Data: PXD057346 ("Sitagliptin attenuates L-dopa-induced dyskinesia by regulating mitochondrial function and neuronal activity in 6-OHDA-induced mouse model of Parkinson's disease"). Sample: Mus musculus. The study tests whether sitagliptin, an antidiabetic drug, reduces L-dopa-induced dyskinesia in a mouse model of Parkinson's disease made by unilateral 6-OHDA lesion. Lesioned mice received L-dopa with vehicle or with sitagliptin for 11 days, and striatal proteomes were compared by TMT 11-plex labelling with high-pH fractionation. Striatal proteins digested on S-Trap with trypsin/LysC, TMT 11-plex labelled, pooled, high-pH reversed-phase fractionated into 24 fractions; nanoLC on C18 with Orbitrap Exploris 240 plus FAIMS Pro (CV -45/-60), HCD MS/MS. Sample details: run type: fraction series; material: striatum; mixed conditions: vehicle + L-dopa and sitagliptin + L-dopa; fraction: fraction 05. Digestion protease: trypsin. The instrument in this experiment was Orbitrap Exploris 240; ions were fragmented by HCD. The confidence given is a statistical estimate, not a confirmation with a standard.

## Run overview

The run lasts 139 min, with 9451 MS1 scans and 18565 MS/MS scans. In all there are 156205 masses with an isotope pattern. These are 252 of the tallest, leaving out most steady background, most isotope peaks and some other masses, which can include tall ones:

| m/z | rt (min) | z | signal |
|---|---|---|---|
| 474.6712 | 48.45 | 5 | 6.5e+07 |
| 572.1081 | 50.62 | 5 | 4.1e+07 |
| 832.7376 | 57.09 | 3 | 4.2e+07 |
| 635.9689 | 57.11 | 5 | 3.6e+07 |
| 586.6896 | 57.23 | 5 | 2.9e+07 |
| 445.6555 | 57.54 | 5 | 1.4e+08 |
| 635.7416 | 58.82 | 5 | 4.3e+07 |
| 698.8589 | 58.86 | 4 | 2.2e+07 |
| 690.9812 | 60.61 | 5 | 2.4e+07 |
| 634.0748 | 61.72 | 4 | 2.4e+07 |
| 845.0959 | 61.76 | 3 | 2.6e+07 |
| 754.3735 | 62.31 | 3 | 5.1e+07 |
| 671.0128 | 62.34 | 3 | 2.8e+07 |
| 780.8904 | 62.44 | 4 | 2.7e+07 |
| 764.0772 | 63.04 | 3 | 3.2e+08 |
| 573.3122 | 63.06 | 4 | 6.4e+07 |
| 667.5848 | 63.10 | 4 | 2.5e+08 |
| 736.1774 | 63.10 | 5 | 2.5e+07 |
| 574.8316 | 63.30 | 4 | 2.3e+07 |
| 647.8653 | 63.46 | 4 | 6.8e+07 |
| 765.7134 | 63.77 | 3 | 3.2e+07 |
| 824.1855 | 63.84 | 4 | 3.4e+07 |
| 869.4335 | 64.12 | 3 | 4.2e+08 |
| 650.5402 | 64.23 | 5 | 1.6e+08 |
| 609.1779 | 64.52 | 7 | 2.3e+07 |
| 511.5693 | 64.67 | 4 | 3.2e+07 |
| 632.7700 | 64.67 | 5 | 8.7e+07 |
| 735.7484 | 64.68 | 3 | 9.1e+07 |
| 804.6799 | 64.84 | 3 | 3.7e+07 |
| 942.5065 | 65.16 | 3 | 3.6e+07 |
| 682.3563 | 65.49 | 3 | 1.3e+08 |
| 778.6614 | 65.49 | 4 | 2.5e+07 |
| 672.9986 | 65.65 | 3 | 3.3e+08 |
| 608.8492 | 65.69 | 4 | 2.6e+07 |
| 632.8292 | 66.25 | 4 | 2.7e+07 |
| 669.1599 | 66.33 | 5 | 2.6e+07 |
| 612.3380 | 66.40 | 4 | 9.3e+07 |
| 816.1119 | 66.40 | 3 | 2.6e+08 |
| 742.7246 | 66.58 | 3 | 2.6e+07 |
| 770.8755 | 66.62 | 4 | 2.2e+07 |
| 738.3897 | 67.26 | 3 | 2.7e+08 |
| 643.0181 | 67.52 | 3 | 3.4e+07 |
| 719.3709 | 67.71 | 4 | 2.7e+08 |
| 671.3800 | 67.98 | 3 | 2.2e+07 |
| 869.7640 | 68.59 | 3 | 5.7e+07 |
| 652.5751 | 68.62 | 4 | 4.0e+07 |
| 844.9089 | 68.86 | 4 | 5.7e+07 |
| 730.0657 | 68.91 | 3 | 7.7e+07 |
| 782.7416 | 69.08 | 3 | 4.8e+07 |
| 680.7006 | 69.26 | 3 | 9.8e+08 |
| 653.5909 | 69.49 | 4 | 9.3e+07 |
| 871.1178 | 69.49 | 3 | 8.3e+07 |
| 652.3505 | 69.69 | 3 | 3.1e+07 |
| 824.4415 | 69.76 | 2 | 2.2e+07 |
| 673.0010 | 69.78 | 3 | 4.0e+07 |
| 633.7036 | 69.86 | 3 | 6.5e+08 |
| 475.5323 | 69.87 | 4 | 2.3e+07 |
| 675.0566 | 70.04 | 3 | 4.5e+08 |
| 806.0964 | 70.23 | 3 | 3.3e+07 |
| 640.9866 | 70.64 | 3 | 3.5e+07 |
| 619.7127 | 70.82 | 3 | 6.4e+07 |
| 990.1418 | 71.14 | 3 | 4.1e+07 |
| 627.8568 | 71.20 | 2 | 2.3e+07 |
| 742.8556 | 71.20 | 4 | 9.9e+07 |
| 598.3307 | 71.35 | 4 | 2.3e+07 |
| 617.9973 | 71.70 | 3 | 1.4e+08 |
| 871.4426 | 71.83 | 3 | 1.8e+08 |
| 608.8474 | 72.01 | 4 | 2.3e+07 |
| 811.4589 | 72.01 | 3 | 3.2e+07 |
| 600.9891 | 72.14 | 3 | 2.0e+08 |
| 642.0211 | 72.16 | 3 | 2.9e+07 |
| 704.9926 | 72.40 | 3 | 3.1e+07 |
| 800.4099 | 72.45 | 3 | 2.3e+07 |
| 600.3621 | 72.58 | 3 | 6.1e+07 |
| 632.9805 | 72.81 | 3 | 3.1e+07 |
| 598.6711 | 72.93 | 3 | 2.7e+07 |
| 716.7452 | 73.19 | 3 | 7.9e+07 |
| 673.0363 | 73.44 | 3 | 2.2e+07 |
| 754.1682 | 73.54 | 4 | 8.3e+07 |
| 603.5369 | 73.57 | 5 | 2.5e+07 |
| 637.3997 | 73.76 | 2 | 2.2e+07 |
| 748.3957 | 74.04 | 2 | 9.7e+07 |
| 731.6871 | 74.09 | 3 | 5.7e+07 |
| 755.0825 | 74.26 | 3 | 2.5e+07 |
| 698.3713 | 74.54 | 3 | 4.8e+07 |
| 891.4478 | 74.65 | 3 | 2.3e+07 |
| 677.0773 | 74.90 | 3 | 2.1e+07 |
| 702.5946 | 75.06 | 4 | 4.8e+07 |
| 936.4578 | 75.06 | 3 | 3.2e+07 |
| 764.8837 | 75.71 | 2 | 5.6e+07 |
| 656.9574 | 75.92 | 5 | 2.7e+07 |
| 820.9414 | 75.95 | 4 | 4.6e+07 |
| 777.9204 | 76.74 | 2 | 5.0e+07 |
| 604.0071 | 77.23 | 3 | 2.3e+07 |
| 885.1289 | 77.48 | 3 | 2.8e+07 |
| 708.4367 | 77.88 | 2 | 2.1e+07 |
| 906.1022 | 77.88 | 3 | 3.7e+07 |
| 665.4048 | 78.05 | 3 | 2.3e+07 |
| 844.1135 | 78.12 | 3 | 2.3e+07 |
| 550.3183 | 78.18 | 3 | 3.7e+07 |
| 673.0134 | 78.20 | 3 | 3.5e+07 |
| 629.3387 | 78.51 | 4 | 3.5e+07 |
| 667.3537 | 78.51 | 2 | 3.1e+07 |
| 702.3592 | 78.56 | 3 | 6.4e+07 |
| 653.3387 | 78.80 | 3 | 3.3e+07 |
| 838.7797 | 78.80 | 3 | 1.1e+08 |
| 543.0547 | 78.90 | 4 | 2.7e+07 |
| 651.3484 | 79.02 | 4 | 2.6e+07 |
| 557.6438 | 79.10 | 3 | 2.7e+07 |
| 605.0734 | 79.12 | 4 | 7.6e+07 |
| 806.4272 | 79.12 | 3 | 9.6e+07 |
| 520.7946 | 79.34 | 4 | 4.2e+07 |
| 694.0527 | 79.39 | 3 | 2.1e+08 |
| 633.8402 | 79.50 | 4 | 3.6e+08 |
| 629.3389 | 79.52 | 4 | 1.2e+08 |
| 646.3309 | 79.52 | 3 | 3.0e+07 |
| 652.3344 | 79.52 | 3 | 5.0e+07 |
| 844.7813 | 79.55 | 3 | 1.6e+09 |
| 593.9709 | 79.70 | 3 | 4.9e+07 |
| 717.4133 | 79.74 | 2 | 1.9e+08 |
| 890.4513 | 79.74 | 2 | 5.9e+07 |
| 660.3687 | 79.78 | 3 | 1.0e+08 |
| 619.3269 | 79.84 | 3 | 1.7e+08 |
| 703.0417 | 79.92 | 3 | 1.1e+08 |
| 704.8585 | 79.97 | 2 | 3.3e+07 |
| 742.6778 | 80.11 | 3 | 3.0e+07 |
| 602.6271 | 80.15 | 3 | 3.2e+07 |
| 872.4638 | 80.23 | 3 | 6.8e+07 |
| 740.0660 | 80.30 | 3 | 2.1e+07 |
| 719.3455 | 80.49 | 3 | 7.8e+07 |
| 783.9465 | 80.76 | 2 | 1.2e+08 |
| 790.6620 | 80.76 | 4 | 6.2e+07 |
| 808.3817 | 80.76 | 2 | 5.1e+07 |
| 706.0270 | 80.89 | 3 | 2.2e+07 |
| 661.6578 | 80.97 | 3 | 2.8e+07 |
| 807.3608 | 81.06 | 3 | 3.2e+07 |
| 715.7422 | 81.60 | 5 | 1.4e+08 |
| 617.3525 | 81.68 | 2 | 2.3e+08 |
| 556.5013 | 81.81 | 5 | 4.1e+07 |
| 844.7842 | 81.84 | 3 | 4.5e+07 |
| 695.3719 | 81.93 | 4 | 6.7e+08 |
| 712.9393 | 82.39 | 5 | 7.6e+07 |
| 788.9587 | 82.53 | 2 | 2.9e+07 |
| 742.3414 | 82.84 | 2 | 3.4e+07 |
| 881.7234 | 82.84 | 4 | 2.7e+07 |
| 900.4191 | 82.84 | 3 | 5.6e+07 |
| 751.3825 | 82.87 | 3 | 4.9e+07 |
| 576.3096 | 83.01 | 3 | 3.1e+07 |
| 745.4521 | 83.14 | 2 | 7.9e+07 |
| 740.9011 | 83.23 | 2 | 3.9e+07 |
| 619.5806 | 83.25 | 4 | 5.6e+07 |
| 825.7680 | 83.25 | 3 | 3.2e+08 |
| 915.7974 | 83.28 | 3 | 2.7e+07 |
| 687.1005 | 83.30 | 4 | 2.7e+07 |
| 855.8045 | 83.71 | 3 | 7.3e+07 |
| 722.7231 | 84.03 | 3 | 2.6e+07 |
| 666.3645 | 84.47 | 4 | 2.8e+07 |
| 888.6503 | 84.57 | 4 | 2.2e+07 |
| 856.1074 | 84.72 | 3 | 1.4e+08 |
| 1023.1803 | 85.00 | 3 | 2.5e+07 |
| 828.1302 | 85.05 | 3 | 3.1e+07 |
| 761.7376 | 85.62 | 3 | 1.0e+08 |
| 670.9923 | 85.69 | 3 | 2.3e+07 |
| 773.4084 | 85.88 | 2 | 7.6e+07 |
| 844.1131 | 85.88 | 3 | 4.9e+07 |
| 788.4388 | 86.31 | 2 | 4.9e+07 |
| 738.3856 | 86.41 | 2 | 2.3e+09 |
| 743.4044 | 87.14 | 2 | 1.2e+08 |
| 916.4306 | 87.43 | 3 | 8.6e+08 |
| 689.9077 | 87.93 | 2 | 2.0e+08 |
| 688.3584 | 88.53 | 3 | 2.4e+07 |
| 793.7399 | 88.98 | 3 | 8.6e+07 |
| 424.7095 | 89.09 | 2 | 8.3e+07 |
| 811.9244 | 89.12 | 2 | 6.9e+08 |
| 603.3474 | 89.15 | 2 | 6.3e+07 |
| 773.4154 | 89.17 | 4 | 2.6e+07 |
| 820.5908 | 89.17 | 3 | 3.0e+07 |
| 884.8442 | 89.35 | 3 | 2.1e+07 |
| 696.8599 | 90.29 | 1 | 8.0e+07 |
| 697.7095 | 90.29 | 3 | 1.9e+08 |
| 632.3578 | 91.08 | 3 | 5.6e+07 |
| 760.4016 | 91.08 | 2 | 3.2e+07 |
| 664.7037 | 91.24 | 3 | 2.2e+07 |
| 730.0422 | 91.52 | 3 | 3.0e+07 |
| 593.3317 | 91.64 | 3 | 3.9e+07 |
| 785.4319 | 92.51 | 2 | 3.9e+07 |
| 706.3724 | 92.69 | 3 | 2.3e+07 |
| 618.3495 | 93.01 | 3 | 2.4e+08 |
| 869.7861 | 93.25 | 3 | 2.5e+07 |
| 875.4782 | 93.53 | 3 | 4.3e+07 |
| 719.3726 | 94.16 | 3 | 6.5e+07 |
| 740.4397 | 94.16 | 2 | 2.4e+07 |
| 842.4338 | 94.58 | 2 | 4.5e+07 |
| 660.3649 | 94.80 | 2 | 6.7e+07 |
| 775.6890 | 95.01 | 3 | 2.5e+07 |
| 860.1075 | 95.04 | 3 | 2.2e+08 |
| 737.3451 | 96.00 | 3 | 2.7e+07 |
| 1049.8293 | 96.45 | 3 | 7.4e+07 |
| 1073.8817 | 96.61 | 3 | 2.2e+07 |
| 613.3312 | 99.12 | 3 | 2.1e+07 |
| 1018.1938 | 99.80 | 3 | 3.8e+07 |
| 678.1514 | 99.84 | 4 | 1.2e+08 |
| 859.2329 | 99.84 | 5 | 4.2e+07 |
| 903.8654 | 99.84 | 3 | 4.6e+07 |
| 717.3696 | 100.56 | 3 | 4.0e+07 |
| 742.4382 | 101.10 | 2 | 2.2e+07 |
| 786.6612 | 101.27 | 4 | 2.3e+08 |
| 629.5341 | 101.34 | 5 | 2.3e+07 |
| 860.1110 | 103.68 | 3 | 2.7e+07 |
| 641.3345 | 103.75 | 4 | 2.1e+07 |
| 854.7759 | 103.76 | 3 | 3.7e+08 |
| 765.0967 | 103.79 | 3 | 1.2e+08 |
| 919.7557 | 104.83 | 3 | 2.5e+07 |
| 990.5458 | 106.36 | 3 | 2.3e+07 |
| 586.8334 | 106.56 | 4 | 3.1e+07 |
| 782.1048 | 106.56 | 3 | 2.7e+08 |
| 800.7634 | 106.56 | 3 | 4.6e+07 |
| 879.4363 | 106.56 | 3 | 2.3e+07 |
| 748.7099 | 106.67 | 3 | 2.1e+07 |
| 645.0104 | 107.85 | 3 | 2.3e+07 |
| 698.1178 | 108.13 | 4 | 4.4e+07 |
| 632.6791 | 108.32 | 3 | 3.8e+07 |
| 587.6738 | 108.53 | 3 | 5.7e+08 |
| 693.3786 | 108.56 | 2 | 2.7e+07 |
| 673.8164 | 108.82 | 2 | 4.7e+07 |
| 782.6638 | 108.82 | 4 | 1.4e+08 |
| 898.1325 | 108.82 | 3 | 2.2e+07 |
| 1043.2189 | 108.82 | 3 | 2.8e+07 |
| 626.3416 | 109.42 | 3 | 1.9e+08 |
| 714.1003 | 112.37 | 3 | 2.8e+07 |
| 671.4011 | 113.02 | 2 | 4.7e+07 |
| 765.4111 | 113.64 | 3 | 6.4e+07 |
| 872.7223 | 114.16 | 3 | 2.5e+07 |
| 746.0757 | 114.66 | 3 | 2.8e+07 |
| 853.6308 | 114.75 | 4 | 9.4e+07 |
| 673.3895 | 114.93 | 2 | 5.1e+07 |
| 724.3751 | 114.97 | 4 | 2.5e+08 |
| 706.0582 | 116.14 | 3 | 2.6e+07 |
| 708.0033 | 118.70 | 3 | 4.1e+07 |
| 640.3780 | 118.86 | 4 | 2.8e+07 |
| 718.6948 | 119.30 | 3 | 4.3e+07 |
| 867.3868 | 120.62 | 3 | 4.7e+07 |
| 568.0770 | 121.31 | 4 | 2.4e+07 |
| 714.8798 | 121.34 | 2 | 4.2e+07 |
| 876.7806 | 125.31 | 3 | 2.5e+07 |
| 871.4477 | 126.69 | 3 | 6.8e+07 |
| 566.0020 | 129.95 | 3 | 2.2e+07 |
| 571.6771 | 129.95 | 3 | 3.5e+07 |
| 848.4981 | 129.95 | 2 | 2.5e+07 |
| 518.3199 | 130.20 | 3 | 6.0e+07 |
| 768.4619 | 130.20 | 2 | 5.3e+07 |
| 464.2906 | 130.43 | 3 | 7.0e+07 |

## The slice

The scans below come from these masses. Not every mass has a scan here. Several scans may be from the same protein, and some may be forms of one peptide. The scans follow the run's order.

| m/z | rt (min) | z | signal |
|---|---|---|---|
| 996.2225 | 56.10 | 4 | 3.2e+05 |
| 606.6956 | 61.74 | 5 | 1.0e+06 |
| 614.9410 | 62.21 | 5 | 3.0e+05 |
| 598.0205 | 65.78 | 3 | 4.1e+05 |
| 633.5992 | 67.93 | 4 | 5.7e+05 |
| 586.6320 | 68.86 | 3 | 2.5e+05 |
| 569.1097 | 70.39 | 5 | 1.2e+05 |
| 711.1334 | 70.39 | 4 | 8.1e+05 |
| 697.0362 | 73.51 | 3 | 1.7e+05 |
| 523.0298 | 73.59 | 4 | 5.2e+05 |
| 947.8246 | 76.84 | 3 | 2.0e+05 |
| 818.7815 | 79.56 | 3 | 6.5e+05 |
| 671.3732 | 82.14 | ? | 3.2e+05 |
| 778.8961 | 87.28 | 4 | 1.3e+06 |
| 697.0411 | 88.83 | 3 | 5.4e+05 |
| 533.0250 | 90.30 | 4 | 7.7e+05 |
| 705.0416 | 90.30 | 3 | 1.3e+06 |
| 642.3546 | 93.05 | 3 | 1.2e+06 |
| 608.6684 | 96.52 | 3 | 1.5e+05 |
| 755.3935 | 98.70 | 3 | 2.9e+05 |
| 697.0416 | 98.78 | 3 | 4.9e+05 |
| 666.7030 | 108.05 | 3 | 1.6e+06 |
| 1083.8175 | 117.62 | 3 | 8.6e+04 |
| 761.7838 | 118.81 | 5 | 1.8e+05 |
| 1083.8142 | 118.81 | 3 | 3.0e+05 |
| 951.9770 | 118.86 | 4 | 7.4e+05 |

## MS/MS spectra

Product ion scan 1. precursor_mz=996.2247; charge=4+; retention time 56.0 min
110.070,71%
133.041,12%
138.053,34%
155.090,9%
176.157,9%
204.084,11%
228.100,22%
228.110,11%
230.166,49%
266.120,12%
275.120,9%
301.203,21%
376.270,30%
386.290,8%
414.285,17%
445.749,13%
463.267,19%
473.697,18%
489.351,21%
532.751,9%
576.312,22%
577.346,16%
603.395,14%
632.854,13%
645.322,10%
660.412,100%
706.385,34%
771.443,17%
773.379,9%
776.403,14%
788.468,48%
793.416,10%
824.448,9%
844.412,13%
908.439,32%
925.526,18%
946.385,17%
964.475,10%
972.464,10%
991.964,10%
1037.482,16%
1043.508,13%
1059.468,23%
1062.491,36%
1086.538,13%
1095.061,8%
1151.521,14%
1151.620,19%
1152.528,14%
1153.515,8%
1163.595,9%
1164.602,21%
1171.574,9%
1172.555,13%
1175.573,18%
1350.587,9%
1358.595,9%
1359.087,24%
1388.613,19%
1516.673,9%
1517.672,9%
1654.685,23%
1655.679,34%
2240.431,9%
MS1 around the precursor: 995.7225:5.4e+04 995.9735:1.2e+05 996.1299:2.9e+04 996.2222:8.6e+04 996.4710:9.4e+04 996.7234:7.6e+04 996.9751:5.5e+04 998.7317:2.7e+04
Top candidate: (+229.16)-ALYESDENC(+57.02)EVDPSK(+229.16)C(+57.02)SSADLPEHQGNLK(+229.16) picked at isotope +2 (0.99)
From: Disabled homolog 2-interacting protein (Dab2ip, Q3UHC7)
What each peak is:
y(4): 660.412
H immonium: 110.070
intact tag: 230.166
y(5): 788.468
b(12) isotope: 1655.679
b(4): 706.385
b(6): 908.439
y(1): 376.270
b(20) 2+ isotope: 1359.087
b(12): 1654.685
y(8) 2+: 576.312
y(2): 489.351
b(1): 301.203
y(6) 2+: 463.267
y(8): 1151.620
y(6): 925.526
y(5)-NH3: 771.443
b(2): 414.285
b(3): 577.346
b(7): 1037.482
b(8) isotope: 1152.528
y(3): 603.395
b(8): 1151.521
y(9) 2+: 632.854
C(cam) immonium: 133.041
internal HQ: 266.120
b(5): 793.416
y(17) 2+: 1163.595
b(20) 2+: 1358.595
a(2): 386.290

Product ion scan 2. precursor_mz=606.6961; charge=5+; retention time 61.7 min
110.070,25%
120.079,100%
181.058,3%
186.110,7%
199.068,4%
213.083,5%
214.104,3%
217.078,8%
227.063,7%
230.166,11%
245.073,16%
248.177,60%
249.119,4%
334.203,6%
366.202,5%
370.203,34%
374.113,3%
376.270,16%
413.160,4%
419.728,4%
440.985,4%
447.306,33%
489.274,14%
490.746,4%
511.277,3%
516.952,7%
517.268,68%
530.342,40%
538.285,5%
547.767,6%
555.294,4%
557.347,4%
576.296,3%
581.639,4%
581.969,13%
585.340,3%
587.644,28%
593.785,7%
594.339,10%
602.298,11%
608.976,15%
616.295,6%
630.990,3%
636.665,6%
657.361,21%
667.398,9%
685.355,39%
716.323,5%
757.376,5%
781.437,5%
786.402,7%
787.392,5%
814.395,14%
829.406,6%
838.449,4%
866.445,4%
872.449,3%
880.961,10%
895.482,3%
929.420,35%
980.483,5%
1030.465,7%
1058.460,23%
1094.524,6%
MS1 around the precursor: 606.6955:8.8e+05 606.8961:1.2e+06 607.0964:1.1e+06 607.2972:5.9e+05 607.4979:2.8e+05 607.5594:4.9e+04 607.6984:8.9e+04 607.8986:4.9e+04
Top candidate: unidentified

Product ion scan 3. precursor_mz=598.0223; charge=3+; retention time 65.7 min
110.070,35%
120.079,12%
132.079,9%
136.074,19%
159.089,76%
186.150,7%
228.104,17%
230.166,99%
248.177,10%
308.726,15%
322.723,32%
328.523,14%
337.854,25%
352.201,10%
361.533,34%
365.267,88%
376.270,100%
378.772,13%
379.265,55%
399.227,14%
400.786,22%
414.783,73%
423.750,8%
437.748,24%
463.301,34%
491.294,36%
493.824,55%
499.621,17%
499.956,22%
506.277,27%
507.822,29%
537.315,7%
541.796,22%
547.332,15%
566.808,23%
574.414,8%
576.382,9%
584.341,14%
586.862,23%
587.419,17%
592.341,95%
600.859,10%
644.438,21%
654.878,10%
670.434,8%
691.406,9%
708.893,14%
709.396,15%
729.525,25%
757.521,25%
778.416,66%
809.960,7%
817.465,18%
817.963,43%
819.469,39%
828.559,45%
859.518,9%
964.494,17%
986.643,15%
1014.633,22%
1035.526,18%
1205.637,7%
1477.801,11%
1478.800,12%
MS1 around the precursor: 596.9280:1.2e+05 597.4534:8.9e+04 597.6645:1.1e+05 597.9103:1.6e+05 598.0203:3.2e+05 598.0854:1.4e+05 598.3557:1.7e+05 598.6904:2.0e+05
Top candidate: (+229.16)-K(+229.16)GIAWWTDK(+229.16) (0.99)
From: Cell cycle control protein 50A (Tmem30a, Q8VEK0)
What each peak is:
y(1): 376.270
intact tag: 230.166
y(3): 592.341
W immonium: 159.089
b(4) 2+: 414.783
y(4): 778.416
b(3) 2+: 379.265
b(4): 828.559
y(2): 491.294
b(2) 2+: 322.723
b(5) 2+: 507.822
a(3): 729.525
b(3): 757.521
b(5): 1014.633
b(2): 644.438
y(6): 1035.526
y(5): 964.494
b(1): 587.419
a(5): 986.643
b(8) 2+ isotope: 709.396
b(8) 2+: 708.893
b(6) 2+: 600.859
y(8): 1205.637

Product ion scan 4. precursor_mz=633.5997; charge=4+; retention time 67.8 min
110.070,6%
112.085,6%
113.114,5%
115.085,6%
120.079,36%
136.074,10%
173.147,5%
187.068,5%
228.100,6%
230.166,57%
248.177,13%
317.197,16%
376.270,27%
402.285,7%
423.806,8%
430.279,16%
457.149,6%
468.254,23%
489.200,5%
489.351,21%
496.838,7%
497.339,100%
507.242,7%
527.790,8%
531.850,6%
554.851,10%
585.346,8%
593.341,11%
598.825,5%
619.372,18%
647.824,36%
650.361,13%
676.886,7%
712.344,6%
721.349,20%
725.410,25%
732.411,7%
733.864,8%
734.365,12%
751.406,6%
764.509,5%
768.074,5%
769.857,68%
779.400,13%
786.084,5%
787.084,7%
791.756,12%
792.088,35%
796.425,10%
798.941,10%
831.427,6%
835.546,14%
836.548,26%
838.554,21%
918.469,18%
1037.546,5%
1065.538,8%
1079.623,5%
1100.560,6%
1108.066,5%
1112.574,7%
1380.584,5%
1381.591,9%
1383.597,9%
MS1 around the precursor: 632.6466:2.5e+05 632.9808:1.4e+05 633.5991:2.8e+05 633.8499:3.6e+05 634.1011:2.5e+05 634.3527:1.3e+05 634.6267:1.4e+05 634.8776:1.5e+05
Top candidate: (+229.16)-SIYGERFPDEN(+0.98)FK(+229.16)LK(+229.16) (0.99)
From: Peptidyl-prolyl cis-trans isomerase B (Ppib, P24369)
What each peak is:
y(4) 2+: 497.339
b(11) 2+: 769.857
intact tag: 230.166
F immonium: 120.079
b(9) 2+: 647.824
y(1): 376.270
y(8) 2+: 725.410
b(6) 2+: 468.254
y(2): 489.351
b(6)-NH3: 918.469
y(6) 2+: 619.372
b(2): 430.279
b(1): 317.197
b(5): 779.400
b(4): 650.361
b(3): 593.341
y(5) 2+: 554.851
Y immonium: 136.074
y(9) 2+: 798.941
y(3) 2+: 423.806
b(7)-NH3: 1065.538
y(7) 2+: 676.886
a(2): 402.285
R-NH3 immonium: 112.085
a(5): 751.406
b(10) 2+: 712.344
internal PDEN(+0.98): 457.149
internal GE: 187.068

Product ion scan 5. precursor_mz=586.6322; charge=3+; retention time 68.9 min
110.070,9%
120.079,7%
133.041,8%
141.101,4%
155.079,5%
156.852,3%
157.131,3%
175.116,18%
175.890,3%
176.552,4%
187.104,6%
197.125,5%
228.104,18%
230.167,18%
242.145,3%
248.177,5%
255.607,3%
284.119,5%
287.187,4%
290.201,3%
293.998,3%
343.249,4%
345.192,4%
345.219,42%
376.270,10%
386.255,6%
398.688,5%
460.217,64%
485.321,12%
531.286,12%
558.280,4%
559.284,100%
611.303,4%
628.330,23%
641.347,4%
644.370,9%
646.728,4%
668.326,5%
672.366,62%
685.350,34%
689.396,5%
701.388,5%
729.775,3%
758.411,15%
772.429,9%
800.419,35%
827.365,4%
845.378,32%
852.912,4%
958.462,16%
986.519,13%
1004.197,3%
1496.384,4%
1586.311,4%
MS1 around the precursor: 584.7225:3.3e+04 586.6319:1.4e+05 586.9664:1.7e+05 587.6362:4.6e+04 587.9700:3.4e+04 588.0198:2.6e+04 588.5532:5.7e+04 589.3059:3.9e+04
Top candidate: (+229.16)-DDVIQIC(+57.02)GPADGIR (0.99)
From: Alpha-globin transcription factor CP2 (Tfcp2, Q9ERA0)
What each peak is:
b(3): 559.284
b(2): 460.217
b(4): 672.366
y(3): 345.219
b(5): 800.419
y(7): 685.350
y(8): 845.378
y(6): 628.330
intact tag: 230.167
y(1): 175.116
y(9): 958.462
y(5): 531.286
a(5): 772.429
a(4): 644.370
C(cam) immonium: 133.041
internal PAD: 284.119
y(7)-NH3: 668.326
internal GP: 155.079
y(8)-H2O: 827.365
y(6)-NH3: 611.303
b(1): 345.192
internal IQ: 242.145

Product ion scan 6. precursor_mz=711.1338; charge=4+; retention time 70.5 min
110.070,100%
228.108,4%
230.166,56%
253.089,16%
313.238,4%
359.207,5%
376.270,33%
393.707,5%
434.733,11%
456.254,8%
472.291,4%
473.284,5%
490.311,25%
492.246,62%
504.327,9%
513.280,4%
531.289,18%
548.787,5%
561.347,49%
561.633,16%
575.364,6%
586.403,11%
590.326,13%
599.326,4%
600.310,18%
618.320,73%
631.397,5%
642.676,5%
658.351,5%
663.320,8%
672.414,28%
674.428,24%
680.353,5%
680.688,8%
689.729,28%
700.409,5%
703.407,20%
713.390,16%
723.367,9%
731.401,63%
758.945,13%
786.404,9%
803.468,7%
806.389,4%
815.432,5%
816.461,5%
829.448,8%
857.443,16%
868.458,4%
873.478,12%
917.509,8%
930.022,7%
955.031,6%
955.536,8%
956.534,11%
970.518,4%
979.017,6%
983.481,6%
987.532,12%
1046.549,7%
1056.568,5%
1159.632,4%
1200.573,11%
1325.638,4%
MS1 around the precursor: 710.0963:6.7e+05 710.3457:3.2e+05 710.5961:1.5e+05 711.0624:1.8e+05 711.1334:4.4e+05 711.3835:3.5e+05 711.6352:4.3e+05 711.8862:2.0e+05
Top candidate: (+229.16)-EATSIHDLNDK(+229.16)LENELANK(+229.16) (0.99)
From: Liprin-alpha 4 (Ppfia4, B8QI36)
What each peak is:
H immonium: 110.070
b(4): 618.320
b(5): 731.401
b(7) 2+: 492.246
intact tag: 230.166
y(3): 561.347
y(1): 376.270
y(2): 490.311
y(4): 674.428
a(5): 703.407
b(3): 531.289
b(4)-H2O: 600.310
internal HD: 253.089
b(11) 3+: 561.633
b(5)-H2O: 713.390
a(4): 590.326
y(9) 2+: 758.945
y(13) 2+: 987.532
y(11) 2+: 873.478
b(6) 2+: 434.733
b(15) 3+: 723.367
b(14) 3+ isotope: 680.688
b(10) 2+: 663.320
y(6): 917.509
y(5): 803.468
y(12) 2+: 930.022
y(7): 1046.549
b(7): 983.481
y(13)-NH3 2+: 979.017
b(1): 359.207
y(10) 2+: 816.461
internal LNDK(+229.16): 700.409
b(14) 3+: 680.353
b(8) 2+: 548.787
y(2)-NH3: 473.284
y(8): 1159.632
b(10): 1325.638
b(3)-H2O: 513.280
b(6): 868.458
b(12) 3+: 599.326

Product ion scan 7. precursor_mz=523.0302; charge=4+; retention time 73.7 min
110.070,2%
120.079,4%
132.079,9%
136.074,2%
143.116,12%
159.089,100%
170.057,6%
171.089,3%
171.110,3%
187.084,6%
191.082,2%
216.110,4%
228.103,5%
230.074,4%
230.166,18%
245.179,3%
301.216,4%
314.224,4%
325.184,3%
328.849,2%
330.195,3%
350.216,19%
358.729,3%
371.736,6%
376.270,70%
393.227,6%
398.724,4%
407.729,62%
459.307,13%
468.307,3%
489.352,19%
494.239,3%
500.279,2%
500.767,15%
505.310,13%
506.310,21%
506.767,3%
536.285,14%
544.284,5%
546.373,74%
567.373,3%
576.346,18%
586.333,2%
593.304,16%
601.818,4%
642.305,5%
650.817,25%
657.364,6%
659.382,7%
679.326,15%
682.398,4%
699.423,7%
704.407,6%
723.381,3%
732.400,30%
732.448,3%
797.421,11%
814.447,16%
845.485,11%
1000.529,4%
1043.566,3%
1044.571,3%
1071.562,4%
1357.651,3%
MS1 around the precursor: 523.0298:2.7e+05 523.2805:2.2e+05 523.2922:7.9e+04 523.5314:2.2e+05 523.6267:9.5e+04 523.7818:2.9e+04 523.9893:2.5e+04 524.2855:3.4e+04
Top candidate: (+229.16)-RVVDDWANDGWGLK(+229.16) (0.99)
From: Calnexin (Canx, P35564)
What each peak is:
W immonium: 159.089
y(3): 546.373
y(1): 376.270
b(5) 2+: 407.729
b(9) 2+: 650.817
y(2): 489.352
b(4) 2+: 350.216
intact tag: 230.166
b(8) 2+: 593.304
b(5): 814.447
b(10) 2+: 679.326
b(6) 2+: 500.767
b(7) 2+: 536.285
internal GL-CO: 143.116
b(5)-NH3: 797.421
b(4): 699.423
b(9)-NH3 2+: 642.305
internal ND: 230.074
b(5)-H2O 2+: 398.724
b(6): 1000.529
b(7): 1071.562
b(4)-NH3: 682.398
b(3)-NH3: 567.373
b(2)-NH3: 468.307
b(10): 1357.651
a(7) isotope: 1044.571
internal GL: 171.110
y(4): 732.448
y(2) 2+: 245.179
a(7): 1043.566

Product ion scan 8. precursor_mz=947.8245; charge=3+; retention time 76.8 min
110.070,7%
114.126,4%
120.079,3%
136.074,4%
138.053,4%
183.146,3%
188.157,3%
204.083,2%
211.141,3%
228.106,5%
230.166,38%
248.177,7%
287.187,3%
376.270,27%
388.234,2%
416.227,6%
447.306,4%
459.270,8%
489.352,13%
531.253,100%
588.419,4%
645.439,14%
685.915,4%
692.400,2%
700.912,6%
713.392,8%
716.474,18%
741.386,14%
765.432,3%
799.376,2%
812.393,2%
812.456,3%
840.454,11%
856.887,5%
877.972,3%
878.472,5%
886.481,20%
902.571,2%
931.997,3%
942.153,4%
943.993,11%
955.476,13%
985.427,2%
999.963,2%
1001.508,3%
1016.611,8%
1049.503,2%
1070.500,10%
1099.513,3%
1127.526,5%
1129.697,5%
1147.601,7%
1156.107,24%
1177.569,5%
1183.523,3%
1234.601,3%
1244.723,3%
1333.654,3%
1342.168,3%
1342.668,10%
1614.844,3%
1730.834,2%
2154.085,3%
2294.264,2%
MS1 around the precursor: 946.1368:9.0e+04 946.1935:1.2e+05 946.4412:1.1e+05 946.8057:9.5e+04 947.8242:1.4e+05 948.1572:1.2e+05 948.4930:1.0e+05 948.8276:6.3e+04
Top candidate: (+229.16)-GEDPLVDDQNERDINSVAGVLK(+229.16) (0.99)
From: SLIT-ROBO Rho GTPase-activating protein 3 (Srgap3, Q812A2)
What each peak is:
b(3): 531.253
intact tag: 230.166
y(1): 376.270
y(19) 2+: 1156.107
y(14) 2+: 886.481
y(5): 716.474
y(4): 645.439
b(5): 741.386
y(2): 489.352
b(7): 955.476
y(15) 2+: 943.993
b(6): 840.454
b(8): 1070.500
a(5): 713.392
y(8): 1016.611
y(19)-NH3 2+: 1147.601
b(2): 416.227
y(11) 2+: 700.912
b(19) 2+: 1127.526
y(9): 1129.697
y(14)-NH3 2+ isotope: 878.472
b(13) 2+: 856.887
precursor-NH3 3+: 942.153
y(3): 588.419
internal PL: 211.141
internal PL-CO: 183.146
a(6): 812.456
b(1): 287.187
y(12) 2+: 765.432
y(14)-NH3 2+: 877.972
y(10): 1244.723
y(16) 2+: 1001.508
a(2): 388.234
y(11)-NH3 2+: 692.400
b(12) 2+: 799.376
y(7): 902.571

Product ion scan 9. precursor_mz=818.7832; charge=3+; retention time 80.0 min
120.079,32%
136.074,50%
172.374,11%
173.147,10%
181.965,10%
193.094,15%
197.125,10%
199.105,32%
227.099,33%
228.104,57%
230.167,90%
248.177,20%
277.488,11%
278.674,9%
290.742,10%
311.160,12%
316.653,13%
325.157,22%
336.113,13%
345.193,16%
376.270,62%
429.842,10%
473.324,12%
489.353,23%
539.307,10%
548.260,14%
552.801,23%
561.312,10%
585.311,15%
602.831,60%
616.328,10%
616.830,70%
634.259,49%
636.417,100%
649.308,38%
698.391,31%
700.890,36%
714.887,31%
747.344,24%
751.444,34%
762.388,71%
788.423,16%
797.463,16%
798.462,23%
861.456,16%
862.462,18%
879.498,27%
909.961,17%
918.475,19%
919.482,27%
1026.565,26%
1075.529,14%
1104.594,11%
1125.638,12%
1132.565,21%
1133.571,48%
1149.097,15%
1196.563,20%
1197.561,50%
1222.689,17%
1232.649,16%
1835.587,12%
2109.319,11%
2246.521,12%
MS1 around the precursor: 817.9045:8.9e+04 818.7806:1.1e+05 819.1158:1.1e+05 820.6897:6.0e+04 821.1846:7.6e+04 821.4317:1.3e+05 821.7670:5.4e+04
Top candidate: (+229.16)-DC(+57.02)EIK(+229.16)QPVFGAN(+0.98)FIK(+229.16) (0.99)
From: WW domain-binding protein 2 (Wbp2, P97765)
What each peak is:
y(3): 636.417
intact tag: 230.167
b(6) 2+: 616.830
y(1): 376.270
b(3): 634.259
y(4): 751.444
F immonium: 120.079
b(8) 2+: 714.887
y(6): 879.498
y(7): 1026.565
b(4): 747.344
b(5) 2+: 552.801
y(2): 489.353
y(9): 1222.689
b(12) 2+: 909.961
b(9) 2+: 788.423
b(6): 1232.649
b(1): 345.193
y(8): 1125.638
b(5): 1104.594

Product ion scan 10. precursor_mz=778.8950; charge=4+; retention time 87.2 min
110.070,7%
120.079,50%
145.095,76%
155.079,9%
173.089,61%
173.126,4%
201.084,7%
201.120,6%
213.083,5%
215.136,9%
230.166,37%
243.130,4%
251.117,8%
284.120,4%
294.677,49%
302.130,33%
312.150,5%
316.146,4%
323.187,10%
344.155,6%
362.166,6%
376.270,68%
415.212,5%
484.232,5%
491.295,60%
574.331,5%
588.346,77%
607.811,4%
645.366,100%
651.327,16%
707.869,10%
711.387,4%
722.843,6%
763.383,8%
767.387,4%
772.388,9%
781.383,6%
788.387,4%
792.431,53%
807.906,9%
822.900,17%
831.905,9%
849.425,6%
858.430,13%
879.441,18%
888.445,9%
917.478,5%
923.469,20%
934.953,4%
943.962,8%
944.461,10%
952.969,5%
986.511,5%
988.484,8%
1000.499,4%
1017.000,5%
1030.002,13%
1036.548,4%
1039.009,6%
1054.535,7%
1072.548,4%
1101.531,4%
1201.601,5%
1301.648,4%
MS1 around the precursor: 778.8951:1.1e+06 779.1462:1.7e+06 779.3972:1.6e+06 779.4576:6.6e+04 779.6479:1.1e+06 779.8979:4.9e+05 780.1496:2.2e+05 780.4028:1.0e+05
Top candidate: TAELSLDQFHDK(+229.16)TPYTIMFGPDK(+229.16) (0.99)
From: Calnexin (Canx, P35564)
What each peak is:
y(4): 645.366
y(3): 588.346
a(2): 145.095
y(1): 376.270
b(2): 173.089
y(2): 491.295
y(5): 792.431
F immonium: 120.079
y(3) 2+: 294.677
intact tag: 230.166
b(3): 302.130
y(6): 923.469
b(16)-H2O 2+: 1030.002
b(13) 2+: 858.430
y(4) 2+: 323.187
internal TI: 215.136
b(2)-H2O: 155.079
b(12) 2+: 807.906
b(15) 2+: 988.484
internal AE: 201.084
H immonium: 110.070
internal TPY-H2O: 344.155
internal LS: 201.120
internal TPY: 362.166
b(16) 2+: 1039.009
b(13)-H2O 2+: 849.425
b(5)-H2O: 484.232
b(4): 415.212
internal PD: 213.083
internal DK(+229.16)T: 574.331
internal LS-CO: 173.126
internal HDK(+229.16)T: 711.387
y(7): 1036.548
b(3)-H2O: 284.120
internal EL: 243.130
internal SLD: 316.146

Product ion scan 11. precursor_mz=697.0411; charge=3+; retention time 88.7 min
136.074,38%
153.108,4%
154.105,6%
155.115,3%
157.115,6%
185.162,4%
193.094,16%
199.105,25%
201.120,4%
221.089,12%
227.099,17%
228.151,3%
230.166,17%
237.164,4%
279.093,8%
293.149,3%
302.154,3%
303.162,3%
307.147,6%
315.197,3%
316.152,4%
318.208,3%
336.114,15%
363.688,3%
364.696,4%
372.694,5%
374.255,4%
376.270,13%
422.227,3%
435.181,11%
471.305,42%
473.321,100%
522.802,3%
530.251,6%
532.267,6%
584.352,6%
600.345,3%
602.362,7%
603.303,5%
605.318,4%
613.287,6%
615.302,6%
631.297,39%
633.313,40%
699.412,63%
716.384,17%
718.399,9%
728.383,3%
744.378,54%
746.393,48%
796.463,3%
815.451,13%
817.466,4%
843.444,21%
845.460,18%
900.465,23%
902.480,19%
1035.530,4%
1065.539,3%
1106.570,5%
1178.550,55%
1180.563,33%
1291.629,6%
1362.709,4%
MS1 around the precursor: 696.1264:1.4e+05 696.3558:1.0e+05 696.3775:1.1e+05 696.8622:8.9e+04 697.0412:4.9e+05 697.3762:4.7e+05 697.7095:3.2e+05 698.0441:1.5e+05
Top candidate: (+229.16)-GM(+15.99)NT(-18.01)LVGYDLVPEPK(+229.16) (0.45)
From: Cytochrome c oxidase subunit 5A, mitochondrial (Cox5a, P12787), if the peptide is right
What each peak is:
y(2): 473.321
y(4): 699.412
b(9): 1178.550
b(5): 744.378
b(4): 631.297
Y immonium: 136.074
internal PE-CO: 199.105
b(7): 900.465
b(6): 843.444
intact tag: 230.166
internal PE: 227.099
a(5): 716.384
internal GY-CO: 193.094
internal GYD: 336.114
y(1): 376.270
a(6): 815.451
internal GY: 221.089
internal VGYD: 435.181
internal YD: 279.093
y(3): 602.362
b(10): 1291.629
b(4)-H2O: 613.287
y(3)-H2O: 584.352
b(3)-H2O: 530.251
a(4): 603.303
y(2) 2+: 237.164

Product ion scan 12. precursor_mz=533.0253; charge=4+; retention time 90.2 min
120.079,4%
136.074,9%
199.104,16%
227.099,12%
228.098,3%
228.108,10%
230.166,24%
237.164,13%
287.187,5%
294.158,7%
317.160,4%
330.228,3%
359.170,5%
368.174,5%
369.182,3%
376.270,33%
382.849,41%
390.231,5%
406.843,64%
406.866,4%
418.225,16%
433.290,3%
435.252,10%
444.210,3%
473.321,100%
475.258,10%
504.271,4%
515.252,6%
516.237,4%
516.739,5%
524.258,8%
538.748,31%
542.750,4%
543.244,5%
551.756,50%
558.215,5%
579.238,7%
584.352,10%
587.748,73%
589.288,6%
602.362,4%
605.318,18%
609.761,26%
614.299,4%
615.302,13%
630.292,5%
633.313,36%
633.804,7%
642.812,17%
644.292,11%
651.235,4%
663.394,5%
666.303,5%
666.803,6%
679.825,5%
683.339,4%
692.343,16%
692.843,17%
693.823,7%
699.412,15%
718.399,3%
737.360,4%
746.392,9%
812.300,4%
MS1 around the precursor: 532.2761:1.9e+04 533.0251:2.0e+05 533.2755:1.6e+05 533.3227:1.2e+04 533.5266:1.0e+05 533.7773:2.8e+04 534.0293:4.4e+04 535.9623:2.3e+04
Top candidate: not identified

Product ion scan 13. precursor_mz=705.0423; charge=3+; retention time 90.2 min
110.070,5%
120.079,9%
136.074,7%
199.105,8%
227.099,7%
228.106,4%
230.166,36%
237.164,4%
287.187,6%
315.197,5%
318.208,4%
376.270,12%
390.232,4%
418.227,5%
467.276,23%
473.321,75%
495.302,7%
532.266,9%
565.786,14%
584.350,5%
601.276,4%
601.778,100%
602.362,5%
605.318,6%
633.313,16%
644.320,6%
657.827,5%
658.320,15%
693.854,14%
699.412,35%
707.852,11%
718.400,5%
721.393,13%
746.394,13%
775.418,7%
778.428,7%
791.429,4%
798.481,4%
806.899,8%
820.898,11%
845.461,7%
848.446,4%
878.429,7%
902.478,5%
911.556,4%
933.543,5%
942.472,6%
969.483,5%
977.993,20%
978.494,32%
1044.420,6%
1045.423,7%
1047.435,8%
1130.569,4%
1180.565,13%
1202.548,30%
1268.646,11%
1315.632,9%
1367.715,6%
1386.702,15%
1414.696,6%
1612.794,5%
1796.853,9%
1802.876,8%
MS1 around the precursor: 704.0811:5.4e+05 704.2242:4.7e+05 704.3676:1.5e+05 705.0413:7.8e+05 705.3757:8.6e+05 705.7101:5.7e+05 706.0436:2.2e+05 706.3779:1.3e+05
Top candidate: none found

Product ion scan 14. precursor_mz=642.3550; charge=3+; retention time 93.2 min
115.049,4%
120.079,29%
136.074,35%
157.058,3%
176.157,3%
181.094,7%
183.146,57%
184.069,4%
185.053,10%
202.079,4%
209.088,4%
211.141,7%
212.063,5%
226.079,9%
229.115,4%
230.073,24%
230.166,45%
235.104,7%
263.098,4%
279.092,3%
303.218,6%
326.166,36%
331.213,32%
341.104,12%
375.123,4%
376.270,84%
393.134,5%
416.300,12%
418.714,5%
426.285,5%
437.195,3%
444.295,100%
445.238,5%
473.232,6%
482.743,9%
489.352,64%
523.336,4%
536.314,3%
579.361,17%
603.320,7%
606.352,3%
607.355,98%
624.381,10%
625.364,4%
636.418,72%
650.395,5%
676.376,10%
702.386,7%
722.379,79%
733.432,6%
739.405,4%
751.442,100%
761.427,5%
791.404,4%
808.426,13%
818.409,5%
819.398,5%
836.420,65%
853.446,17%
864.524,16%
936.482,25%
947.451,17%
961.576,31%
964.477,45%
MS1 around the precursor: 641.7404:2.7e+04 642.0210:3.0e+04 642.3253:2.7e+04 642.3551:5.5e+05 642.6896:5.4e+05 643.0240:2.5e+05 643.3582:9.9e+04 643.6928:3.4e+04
Top candidate: (+229.16)-THADRLHNDLFK(+229.16) (0.90)
From: Zinc finger FYVE domain-containing protein 1 (Zfyve1, Q810J8)
What each peak is:
y(4): 751.442
y(1): 376.270
y(3): 636.418
intact tag: 230.166
b(1): 331.213
F immonium: 120.079
a(1): 303.218
y(4)-H2O: 733.432
y(2): 523.336

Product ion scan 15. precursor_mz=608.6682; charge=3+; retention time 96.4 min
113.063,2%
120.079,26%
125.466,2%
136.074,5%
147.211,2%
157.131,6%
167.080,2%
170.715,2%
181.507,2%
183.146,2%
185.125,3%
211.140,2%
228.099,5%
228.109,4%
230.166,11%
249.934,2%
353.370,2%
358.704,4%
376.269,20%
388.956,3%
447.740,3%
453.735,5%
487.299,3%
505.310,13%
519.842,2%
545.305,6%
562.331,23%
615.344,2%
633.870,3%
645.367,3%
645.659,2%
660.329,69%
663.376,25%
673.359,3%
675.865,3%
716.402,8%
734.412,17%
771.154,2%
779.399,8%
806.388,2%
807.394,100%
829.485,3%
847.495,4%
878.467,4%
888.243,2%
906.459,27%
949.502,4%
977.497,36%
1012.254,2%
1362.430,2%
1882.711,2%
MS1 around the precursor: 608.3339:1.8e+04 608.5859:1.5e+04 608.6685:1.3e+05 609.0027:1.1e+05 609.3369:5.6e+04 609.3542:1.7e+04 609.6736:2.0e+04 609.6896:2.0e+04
Top candidate: (+229.16)-TVDN(+0.98)FVALATGEK(+229.16) (0.99)
From: Peptidyl-prolyl cis-trans isomerase B (Ppib, P24369)
What each peak is:
b(5): 807.394
b(4): 660.329
b(7): 977.497
b(6): 906.459
F immonium: 120.079
y(4): 663.376
y(3): 562.331
y(1): 376.269
y(5): 734.412
y(2): 505.310
intact tag: 230.166
y(5)-H2O: 716.402
a(5): 779.399
b(3): 545.305
internal AL-CO: 157.131
a(6): 878.467
y(6): 847.495
y(5)-H2O 2+: 358.704
a(7): 949.502
y(6)-H2O: 829.485
internal AL: 185.125
y(2)-H2O: 487.299
y(4)-H2O: 645.367

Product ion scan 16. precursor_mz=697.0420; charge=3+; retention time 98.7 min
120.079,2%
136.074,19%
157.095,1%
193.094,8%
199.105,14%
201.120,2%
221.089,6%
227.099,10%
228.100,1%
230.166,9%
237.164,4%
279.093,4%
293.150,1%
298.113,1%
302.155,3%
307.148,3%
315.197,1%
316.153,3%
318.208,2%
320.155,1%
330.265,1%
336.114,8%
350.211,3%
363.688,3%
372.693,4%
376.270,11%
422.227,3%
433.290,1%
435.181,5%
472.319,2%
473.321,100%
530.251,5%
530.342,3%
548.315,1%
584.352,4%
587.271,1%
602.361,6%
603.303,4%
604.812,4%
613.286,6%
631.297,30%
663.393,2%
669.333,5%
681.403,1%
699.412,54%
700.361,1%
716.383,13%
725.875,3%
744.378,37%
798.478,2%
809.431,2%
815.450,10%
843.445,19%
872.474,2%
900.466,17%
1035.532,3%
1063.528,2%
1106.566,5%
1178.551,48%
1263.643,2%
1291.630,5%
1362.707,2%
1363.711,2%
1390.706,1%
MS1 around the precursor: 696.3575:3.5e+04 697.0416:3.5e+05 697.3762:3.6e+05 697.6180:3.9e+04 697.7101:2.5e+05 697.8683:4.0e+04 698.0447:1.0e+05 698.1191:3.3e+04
Top candidate: (+229.16)-GM(+15.99)NT(-18.01)LVGYDLVPEPK(+229.16) (0.40)
From: Cytochrome c oxidase subunit 5A, mitochondrial (Cox5a, P12787), if the peptide is right
What each peak is:
y(2): 473.321
y(4): 699.412
b(9): 1178.551
b(5): 744.378
b(4): 631.297
b(6): 843.445
Y immonium: 136.074
b(7): 900.466
internal PE-CO: 199.105
a(5): 716.383
y(1): 376.270
a(6): 815.450
internal PE: 227.099
intact tag: 230.166
internal GYD: 336.114
internal GY-CO: 193.094
y(3): 602.361
b(4)-H2O: 613.286
internal GY: 221.089
internal VGYD: 435.181
b(10): 1291.630
b(3)-H2O: 530.251
a(4): 603.303
y(3)-H2O: 584.352
internal YD: 279.093
y(2) 2+: 237.164
y(4) 2+: 350.211
a(8): 1035.532
y(5): 798.478
a(11) isotope: 1363.711
a(11): 1362.707
b(8): 1063.528
a(10): 1263.643
a(7): 872.474
internal VG: 157.095
b(11): 1390.706
internal VGY: 320.155
y(4)-H2O: 681.403

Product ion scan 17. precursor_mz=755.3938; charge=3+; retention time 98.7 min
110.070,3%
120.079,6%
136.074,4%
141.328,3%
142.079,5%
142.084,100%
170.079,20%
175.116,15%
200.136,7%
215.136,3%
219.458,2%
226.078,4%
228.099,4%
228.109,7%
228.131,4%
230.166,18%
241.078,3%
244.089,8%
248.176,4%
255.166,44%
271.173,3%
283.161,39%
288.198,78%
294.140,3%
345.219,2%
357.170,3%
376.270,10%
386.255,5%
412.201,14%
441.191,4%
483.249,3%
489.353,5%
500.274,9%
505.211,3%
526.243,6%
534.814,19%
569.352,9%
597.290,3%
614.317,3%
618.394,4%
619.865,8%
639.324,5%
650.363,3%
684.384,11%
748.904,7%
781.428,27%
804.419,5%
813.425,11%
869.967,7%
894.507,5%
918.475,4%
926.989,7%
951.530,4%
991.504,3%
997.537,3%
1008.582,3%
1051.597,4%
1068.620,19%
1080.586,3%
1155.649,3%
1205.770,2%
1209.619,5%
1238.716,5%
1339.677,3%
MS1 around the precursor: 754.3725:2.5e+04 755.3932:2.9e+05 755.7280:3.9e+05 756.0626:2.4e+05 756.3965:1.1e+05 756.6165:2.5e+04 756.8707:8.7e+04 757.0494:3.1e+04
Top candidate: unknown

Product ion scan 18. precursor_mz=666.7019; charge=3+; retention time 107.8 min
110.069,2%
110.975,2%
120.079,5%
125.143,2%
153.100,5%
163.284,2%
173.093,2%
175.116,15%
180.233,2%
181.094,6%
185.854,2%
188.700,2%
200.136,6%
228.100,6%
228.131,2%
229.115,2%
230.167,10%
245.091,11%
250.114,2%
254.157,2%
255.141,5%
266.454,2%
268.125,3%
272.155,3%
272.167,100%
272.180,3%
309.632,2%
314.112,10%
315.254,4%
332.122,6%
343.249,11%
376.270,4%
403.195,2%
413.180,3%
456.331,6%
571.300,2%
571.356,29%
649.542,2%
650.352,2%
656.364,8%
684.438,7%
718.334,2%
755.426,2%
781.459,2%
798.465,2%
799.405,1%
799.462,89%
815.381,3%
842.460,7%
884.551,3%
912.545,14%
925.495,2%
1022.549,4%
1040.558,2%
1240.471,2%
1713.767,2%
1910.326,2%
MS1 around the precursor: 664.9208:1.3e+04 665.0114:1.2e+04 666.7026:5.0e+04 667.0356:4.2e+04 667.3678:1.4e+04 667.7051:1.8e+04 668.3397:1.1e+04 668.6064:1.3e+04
Top candidate: (+229.16)-ILDIDIPM(+15.99)SVGVIDPR (0.99)
From: Alpha-globin transcription factor CP2 (Tfcp2, Q9ERA0)
What each peak is:
y(2): 272.167
b(5): 799.462
b(3): 571.356
y(1): 175.116
b(6): 912.545
b(1): 343.249
internal PM(+15.99): 245.091
intact tag: 230.167
internal PM(+15.99)S-H2O: 314.112
y(6): 656.364
b(4): 684.438
y(8): 842.460
b(2): 456.331
internal PM(+15.99)S: 332.122
y(2)-NH3: 255.141
y(10)-CH4SO: 1022.549
a(1): 315.254
a(6): 884.551
y(9)-CH4SO: 925.495
y(2)-H2O: 254.157
internal LD: 229.115
y(7): 755.426
b(5)-H2O: 781.459

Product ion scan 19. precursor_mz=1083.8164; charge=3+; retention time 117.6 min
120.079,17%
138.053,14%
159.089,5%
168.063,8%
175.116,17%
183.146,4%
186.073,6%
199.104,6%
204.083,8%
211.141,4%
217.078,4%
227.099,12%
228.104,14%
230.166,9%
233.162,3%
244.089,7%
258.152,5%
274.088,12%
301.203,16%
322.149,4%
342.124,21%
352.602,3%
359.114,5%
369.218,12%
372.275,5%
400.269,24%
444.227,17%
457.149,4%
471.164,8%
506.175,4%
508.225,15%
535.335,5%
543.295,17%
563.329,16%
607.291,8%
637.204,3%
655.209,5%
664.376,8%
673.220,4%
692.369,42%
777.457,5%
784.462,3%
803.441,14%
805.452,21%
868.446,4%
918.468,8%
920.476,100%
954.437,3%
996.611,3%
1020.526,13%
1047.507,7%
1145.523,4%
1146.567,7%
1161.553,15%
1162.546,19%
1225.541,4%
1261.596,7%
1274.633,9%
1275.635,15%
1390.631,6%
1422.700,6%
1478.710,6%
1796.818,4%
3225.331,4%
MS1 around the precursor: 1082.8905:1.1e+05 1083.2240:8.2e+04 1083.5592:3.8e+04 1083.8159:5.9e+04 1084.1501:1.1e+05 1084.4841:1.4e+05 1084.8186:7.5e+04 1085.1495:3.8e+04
Top candidate: (+229.16)-AVYELDPEDESN(+0.98)N(+0.98)GFINEDFIVWM(+15.99)R (0.70) or (+229.16)-AVYELDPEDESNN(+0.98)GFINEDFIVWM(+15.99)R picked at isotope +1 (0.15)
Deamidation and a 13C precursor both add about 1 Da.
From: Cell cycle control protein 50A (Tmem30a, Q8VEK0)
What each peak is, assuming the first:
b(6): 920.476
b(4): 692.369
b(2): 400.269
internal DPE: 342.124
b(5): 805.452
y(4)-CH4SO: 543.295
y(3)-CH4SO: 444.227
y(1): 175.116
F immonium: 120.079
b(3): 563.329
b(1): 301.203
y(9)-CH4SO: 1161.553
y(3): 508.225
y(6)-CH4SO: 803.441
internal PE: 227.099
y(10)-CH4SO: 1274.633
intact tag: 230.166
a(4): 664.376
y(4): 607.291
y(7)-CH4SO: 918.468
internal PEDE: 471.164
y(8)-CH4SO: 1047.507
b(8): 1146.567
b(9): 1261.596
internal NE: 244.089
y(12)-CH4SO: 1478.710
internal PE-CO: 199.104
b(10): 1390.631
a(3): 535.335
internal NED: 359.114
y(2)-CH4SO: 258.152
W immonium: 159.089
a(5): 777.457
a(2): 372.275
y(2): 322.149
internal NEDF: 506.175
internal DPED: 457.149
y(9): 1225.541
internal PEDESN(+0.98): 673.220
internal ES: 217.078

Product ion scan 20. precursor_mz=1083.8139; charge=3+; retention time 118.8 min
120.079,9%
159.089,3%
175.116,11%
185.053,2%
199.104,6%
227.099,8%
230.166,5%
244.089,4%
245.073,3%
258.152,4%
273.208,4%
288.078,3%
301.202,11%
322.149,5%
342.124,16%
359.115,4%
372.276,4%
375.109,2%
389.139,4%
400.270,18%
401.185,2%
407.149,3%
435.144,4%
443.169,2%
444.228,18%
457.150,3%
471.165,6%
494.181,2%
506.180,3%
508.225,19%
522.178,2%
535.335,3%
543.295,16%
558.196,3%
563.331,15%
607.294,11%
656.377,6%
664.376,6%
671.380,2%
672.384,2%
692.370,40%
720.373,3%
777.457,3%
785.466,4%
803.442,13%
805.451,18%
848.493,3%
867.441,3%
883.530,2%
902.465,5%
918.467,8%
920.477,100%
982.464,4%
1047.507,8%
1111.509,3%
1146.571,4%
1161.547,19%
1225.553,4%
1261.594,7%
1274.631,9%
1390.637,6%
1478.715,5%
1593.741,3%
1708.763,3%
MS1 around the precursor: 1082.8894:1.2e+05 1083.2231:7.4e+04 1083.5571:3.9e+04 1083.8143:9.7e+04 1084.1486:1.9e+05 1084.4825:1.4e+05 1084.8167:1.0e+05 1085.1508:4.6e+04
Top candidate: (+229.16)-AVYELDPEDESN(+0.98)N(+0.98)GFINEDFIVWM(+15.99)R (0.75) or (+229.16)-AVYELDPEDESNN(+0.98)GFINEDFIVWM(+15.99)R picked at isotope +1 (0.05)
Deamidation and a 13C precursor both add about 1 Da.
From: Cell cycle control protein 50A (Tmem30a, Q8VEK0)
What each peak is, assuming the first:
b(6): 920.477
b(4): 692.370
y(9)-CH4SO: 1161.547
y(3): 508.225
y(3)-CH4SO: 444.228
b(5): 805.451
b(2): 400.270
internal DPE: 342.124
y(4)-CH4SO: 543.295
b(3): 563.331
y(6)-CH4SO: 803.442
y(4): 607.294
y(1): 175.116
b(1): 301.202
F immonium: 120.079
y(10)-CH4SO: 1274.631
internal PE: 227.099
y(8)-CH4SO: 1047.507
y(7)-CH4SO: 918.467
b(9): 1261.594
a(4): 664.376
internal PE-CO: 199.104
b(10): 1390.637
internal PEDE: 471.165
y(5)-CH4SO: 656.377
y(2): 322.149
y(12)-CH4SO: 1478.715
intact tag: 230.166
b(6)-H2O: 902.465
b(8): 1146.571
y(9): 1225.553
y(7): 982.464
a(2): 372.276
a(1): 273.208
y(2)-CH4SO: 258.152
internal NE: 244.089
internal N(+0.98)N(+0.98)GF: 435.144
internal NED: 359.115
internal DPED: 457.150
a(5): 777.457
internal N(+0.98)N(+0.98)G: 288.078
internal NEDF: 506.180
y(5): 720.373
y(13)-CH4SO: 1593.741
internal ED: 245.073
y(6): 867.441
W immonium: 159.089
y(14)-CH4SO: 1708.763
a(3): 535.335
y(8): 1111.509
internal PEDES: 558.196
internal SN(+0.98)N(+0.98)G: 375.109

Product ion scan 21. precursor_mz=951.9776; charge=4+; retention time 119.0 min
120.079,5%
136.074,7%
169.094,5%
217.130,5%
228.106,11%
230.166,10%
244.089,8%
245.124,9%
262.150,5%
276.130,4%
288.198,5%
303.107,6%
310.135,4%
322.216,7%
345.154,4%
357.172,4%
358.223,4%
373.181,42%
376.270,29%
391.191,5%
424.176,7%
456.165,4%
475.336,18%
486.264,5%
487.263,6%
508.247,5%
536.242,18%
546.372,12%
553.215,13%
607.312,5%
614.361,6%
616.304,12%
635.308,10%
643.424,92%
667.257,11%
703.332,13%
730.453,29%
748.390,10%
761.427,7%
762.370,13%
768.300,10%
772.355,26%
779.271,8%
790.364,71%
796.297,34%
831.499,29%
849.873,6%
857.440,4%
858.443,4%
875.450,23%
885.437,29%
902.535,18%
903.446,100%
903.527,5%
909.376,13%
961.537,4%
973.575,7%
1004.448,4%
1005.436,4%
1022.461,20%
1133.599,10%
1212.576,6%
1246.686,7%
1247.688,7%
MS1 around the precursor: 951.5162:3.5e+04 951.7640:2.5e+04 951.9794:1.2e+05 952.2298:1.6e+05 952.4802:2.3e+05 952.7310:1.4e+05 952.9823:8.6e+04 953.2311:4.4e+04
Top candidate: (+229.16)-QEESSLPPDNENEILPFQYVLC(+57.02)AATSPAVK(+229.16) (0.99)
From: Alpha-globin transcription factor CP2 (Tfcp2, Q9ERA0)
What each peak is:
b(6): 903.446
y(4): 643.424
b(5): 790.364
internal PFQ: 373.181
b(6)-H2O: 885.437
y(1): 376.270
y(6): 831.499
y(5): 730.453
b(5)-H2O: 772.355
a(6): 875.450
y(7): 902.535
y(2): 475.336
internal PFQY: 536.242
internal PPDNE: 553.215
a(5): 762.370
b(4): 703.332
y(3): 546.372
b(3): 616.304
internal PPDNEN: 667.257
intact tag: 230.166
y(9): 1133.599
internal PFQYVL: 748.390
internal PFQYV: 635.308
internal PF: 245.124
internal NE: 244.089
y(10) isotope: 1247.688
y(8): 973.575
y(10): 1246.686
Y immonium: 136.074
y(4) 2+: 322.216
internal PPDN: 424.176
b(2): 487.263
internal C(+57.02)AA: 303.107
b(9): 1212.576
internal QYV: 391.191
internal PA: 169.094
internal LPFQ: 486.264
F immonium: 120.079
internal PF-CO: 217.130
internal PDNE: 456.165
b(1): 358.223
internal NEI: 357.172
internal PPD: 310.135
internal LC(+57.02)A: 345.154
internal FQ: 276.130

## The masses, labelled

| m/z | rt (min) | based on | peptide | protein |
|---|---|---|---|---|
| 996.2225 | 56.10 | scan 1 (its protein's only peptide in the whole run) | (+229.16)-ALYESDENC(+57.02)EVDPSK(+229.16)C(+57.02)SSADLPEHQGNLK(+229.16) picked at isotope +2 | Dab2ip (rests on one peptide) |
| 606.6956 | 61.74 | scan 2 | not assigned | - |
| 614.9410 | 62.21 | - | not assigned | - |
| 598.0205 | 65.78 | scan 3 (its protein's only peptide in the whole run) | (+229.16)-K(+229.16)GIAWWTDK(+229.16) | Tmem30a (rests on one peptide) |
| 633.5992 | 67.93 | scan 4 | (+229.16)-SIYGERFPDEN(+0.98)FK(+229.16)LK(+229.16) | Ppib |
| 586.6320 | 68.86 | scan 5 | (+229.16)-DDVIQIC(+57.02)GPADGIR | Tfcp2 |
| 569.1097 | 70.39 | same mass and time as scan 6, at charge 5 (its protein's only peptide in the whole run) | (+229.16)-EATSIHDLNDK(+229.16)LENELANK(+229.16) | Ppfia4 (rests on one peptide) |
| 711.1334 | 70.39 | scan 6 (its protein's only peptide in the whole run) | (+229.16)-EATSIHDLNDK(+229.16)LENELANK(+229.16) | Ppfia4 (rests on one peptide) |
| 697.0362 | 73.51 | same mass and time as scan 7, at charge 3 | (+229.16)-RVVDDWANDGWGLK(+229.16) | Canx |
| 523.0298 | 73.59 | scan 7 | (+229.16)-RVVDDWANDGWGLK(+229.16) | Canx |
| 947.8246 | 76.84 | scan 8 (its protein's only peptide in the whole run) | (+229.16)-GEDPLVDDQNERDINSVAGVLK(+229.16) | Srgap3 (rests on one peptide) |
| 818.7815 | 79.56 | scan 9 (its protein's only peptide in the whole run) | (+229.16)-DC(+57.02)EIK(+229.16)QPVFGAN(+0.98)FIK(+229.16) | Wbp2 (rests on one peptide) |
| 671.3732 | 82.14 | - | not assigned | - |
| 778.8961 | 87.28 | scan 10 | TAELSLDQFHDK(+229.16)TPYTIMFGPDK(+229.16) | Canx |
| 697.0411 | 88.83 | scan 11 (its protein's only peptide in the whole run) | (+229.16)-GM(+15.99)NT(-18.01)LVGYDLVPEPK(+229.16) (only a guess) | Cox5a, if the peptide is right (rests on one peptide) |
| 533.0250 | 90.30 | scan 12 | not assigned | - |
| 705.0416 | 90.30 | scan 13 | not assigned | - |
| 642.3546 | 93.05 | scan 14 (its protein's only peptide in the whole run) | (+229.16)-THADRLHNDLFK(+229.16) | Zfyve1 (rests on one peptide) |
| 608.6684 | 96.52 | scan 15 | (+229.16)-TVDN(+0.98)FVALATGEK(+229.16) | Ppib |
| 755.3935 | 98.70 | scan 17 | not assigned | - |
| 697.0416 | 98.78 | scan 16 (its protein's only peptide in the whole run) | (+229.16)-GM(+15.99)NT(-18.01)LVGYDLVPEPK(+229.16) (only a guess) | Cox5a, if the peptide is right (rests on one peptide) |
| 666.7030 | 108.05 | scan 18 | (+229.16)-ILDIDIPM(+15.99)SVGVIDPR | Tfcp2 |
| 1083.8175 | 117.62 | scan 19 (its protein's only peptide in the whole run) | (+229.16)-AVYELDPEDESN(+0.98)N(+0.98)GFINEDFIVWM(+15.99)R (uncertain) | Tmem30a (rests on one peptide) |
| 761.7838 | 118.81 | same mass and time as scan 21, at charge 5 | (+229.16)-QEESSLPPDNENEILPFQYVLC(+57.02)AATSPAVK(+229.16) | Tfcp2 |
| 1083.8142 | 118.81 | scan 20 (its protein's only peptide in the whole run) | (+229.16)-AVYELDPEDESN(+0.98)N(+0.98)GFINEDFIVWM(+15.99)R (uncertain) | Tmem30a (rests on one peptide) |
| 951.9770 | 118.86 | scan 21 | (+229.16)-QEESSLPPDNENEILPFQYVLC(+57.02)AATSPAVK(+229.16) | Tfcp2 |

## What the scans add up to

- Scans 3, 19 and 20: 2 peptides of Cell cycle control protein 50A (Tmem30a, Q8VEK0). These scans cover residues 204-212 and 241-265 of its 364 residues.
- Scans 4 and 15: 2 peptides of Peptidyl-prolyl cis-trans isomerase B (Ppib, P24369). These scans cover residues 72-84 and 117-131 of its 216 residues.
- Scans 5, 18 and 21: 3 peptides of Alpha-globin transcription factor CP2 (Tfcp2, Q9ERA0). These scans cover residues 51-80, 149-164 and 363-376 of its 502 residues.
- Scans 7 and 10: 2 peptides of Calnexin (Canx, P35564). These scans cover residues 172-194 and 446-459 of its 591 residues.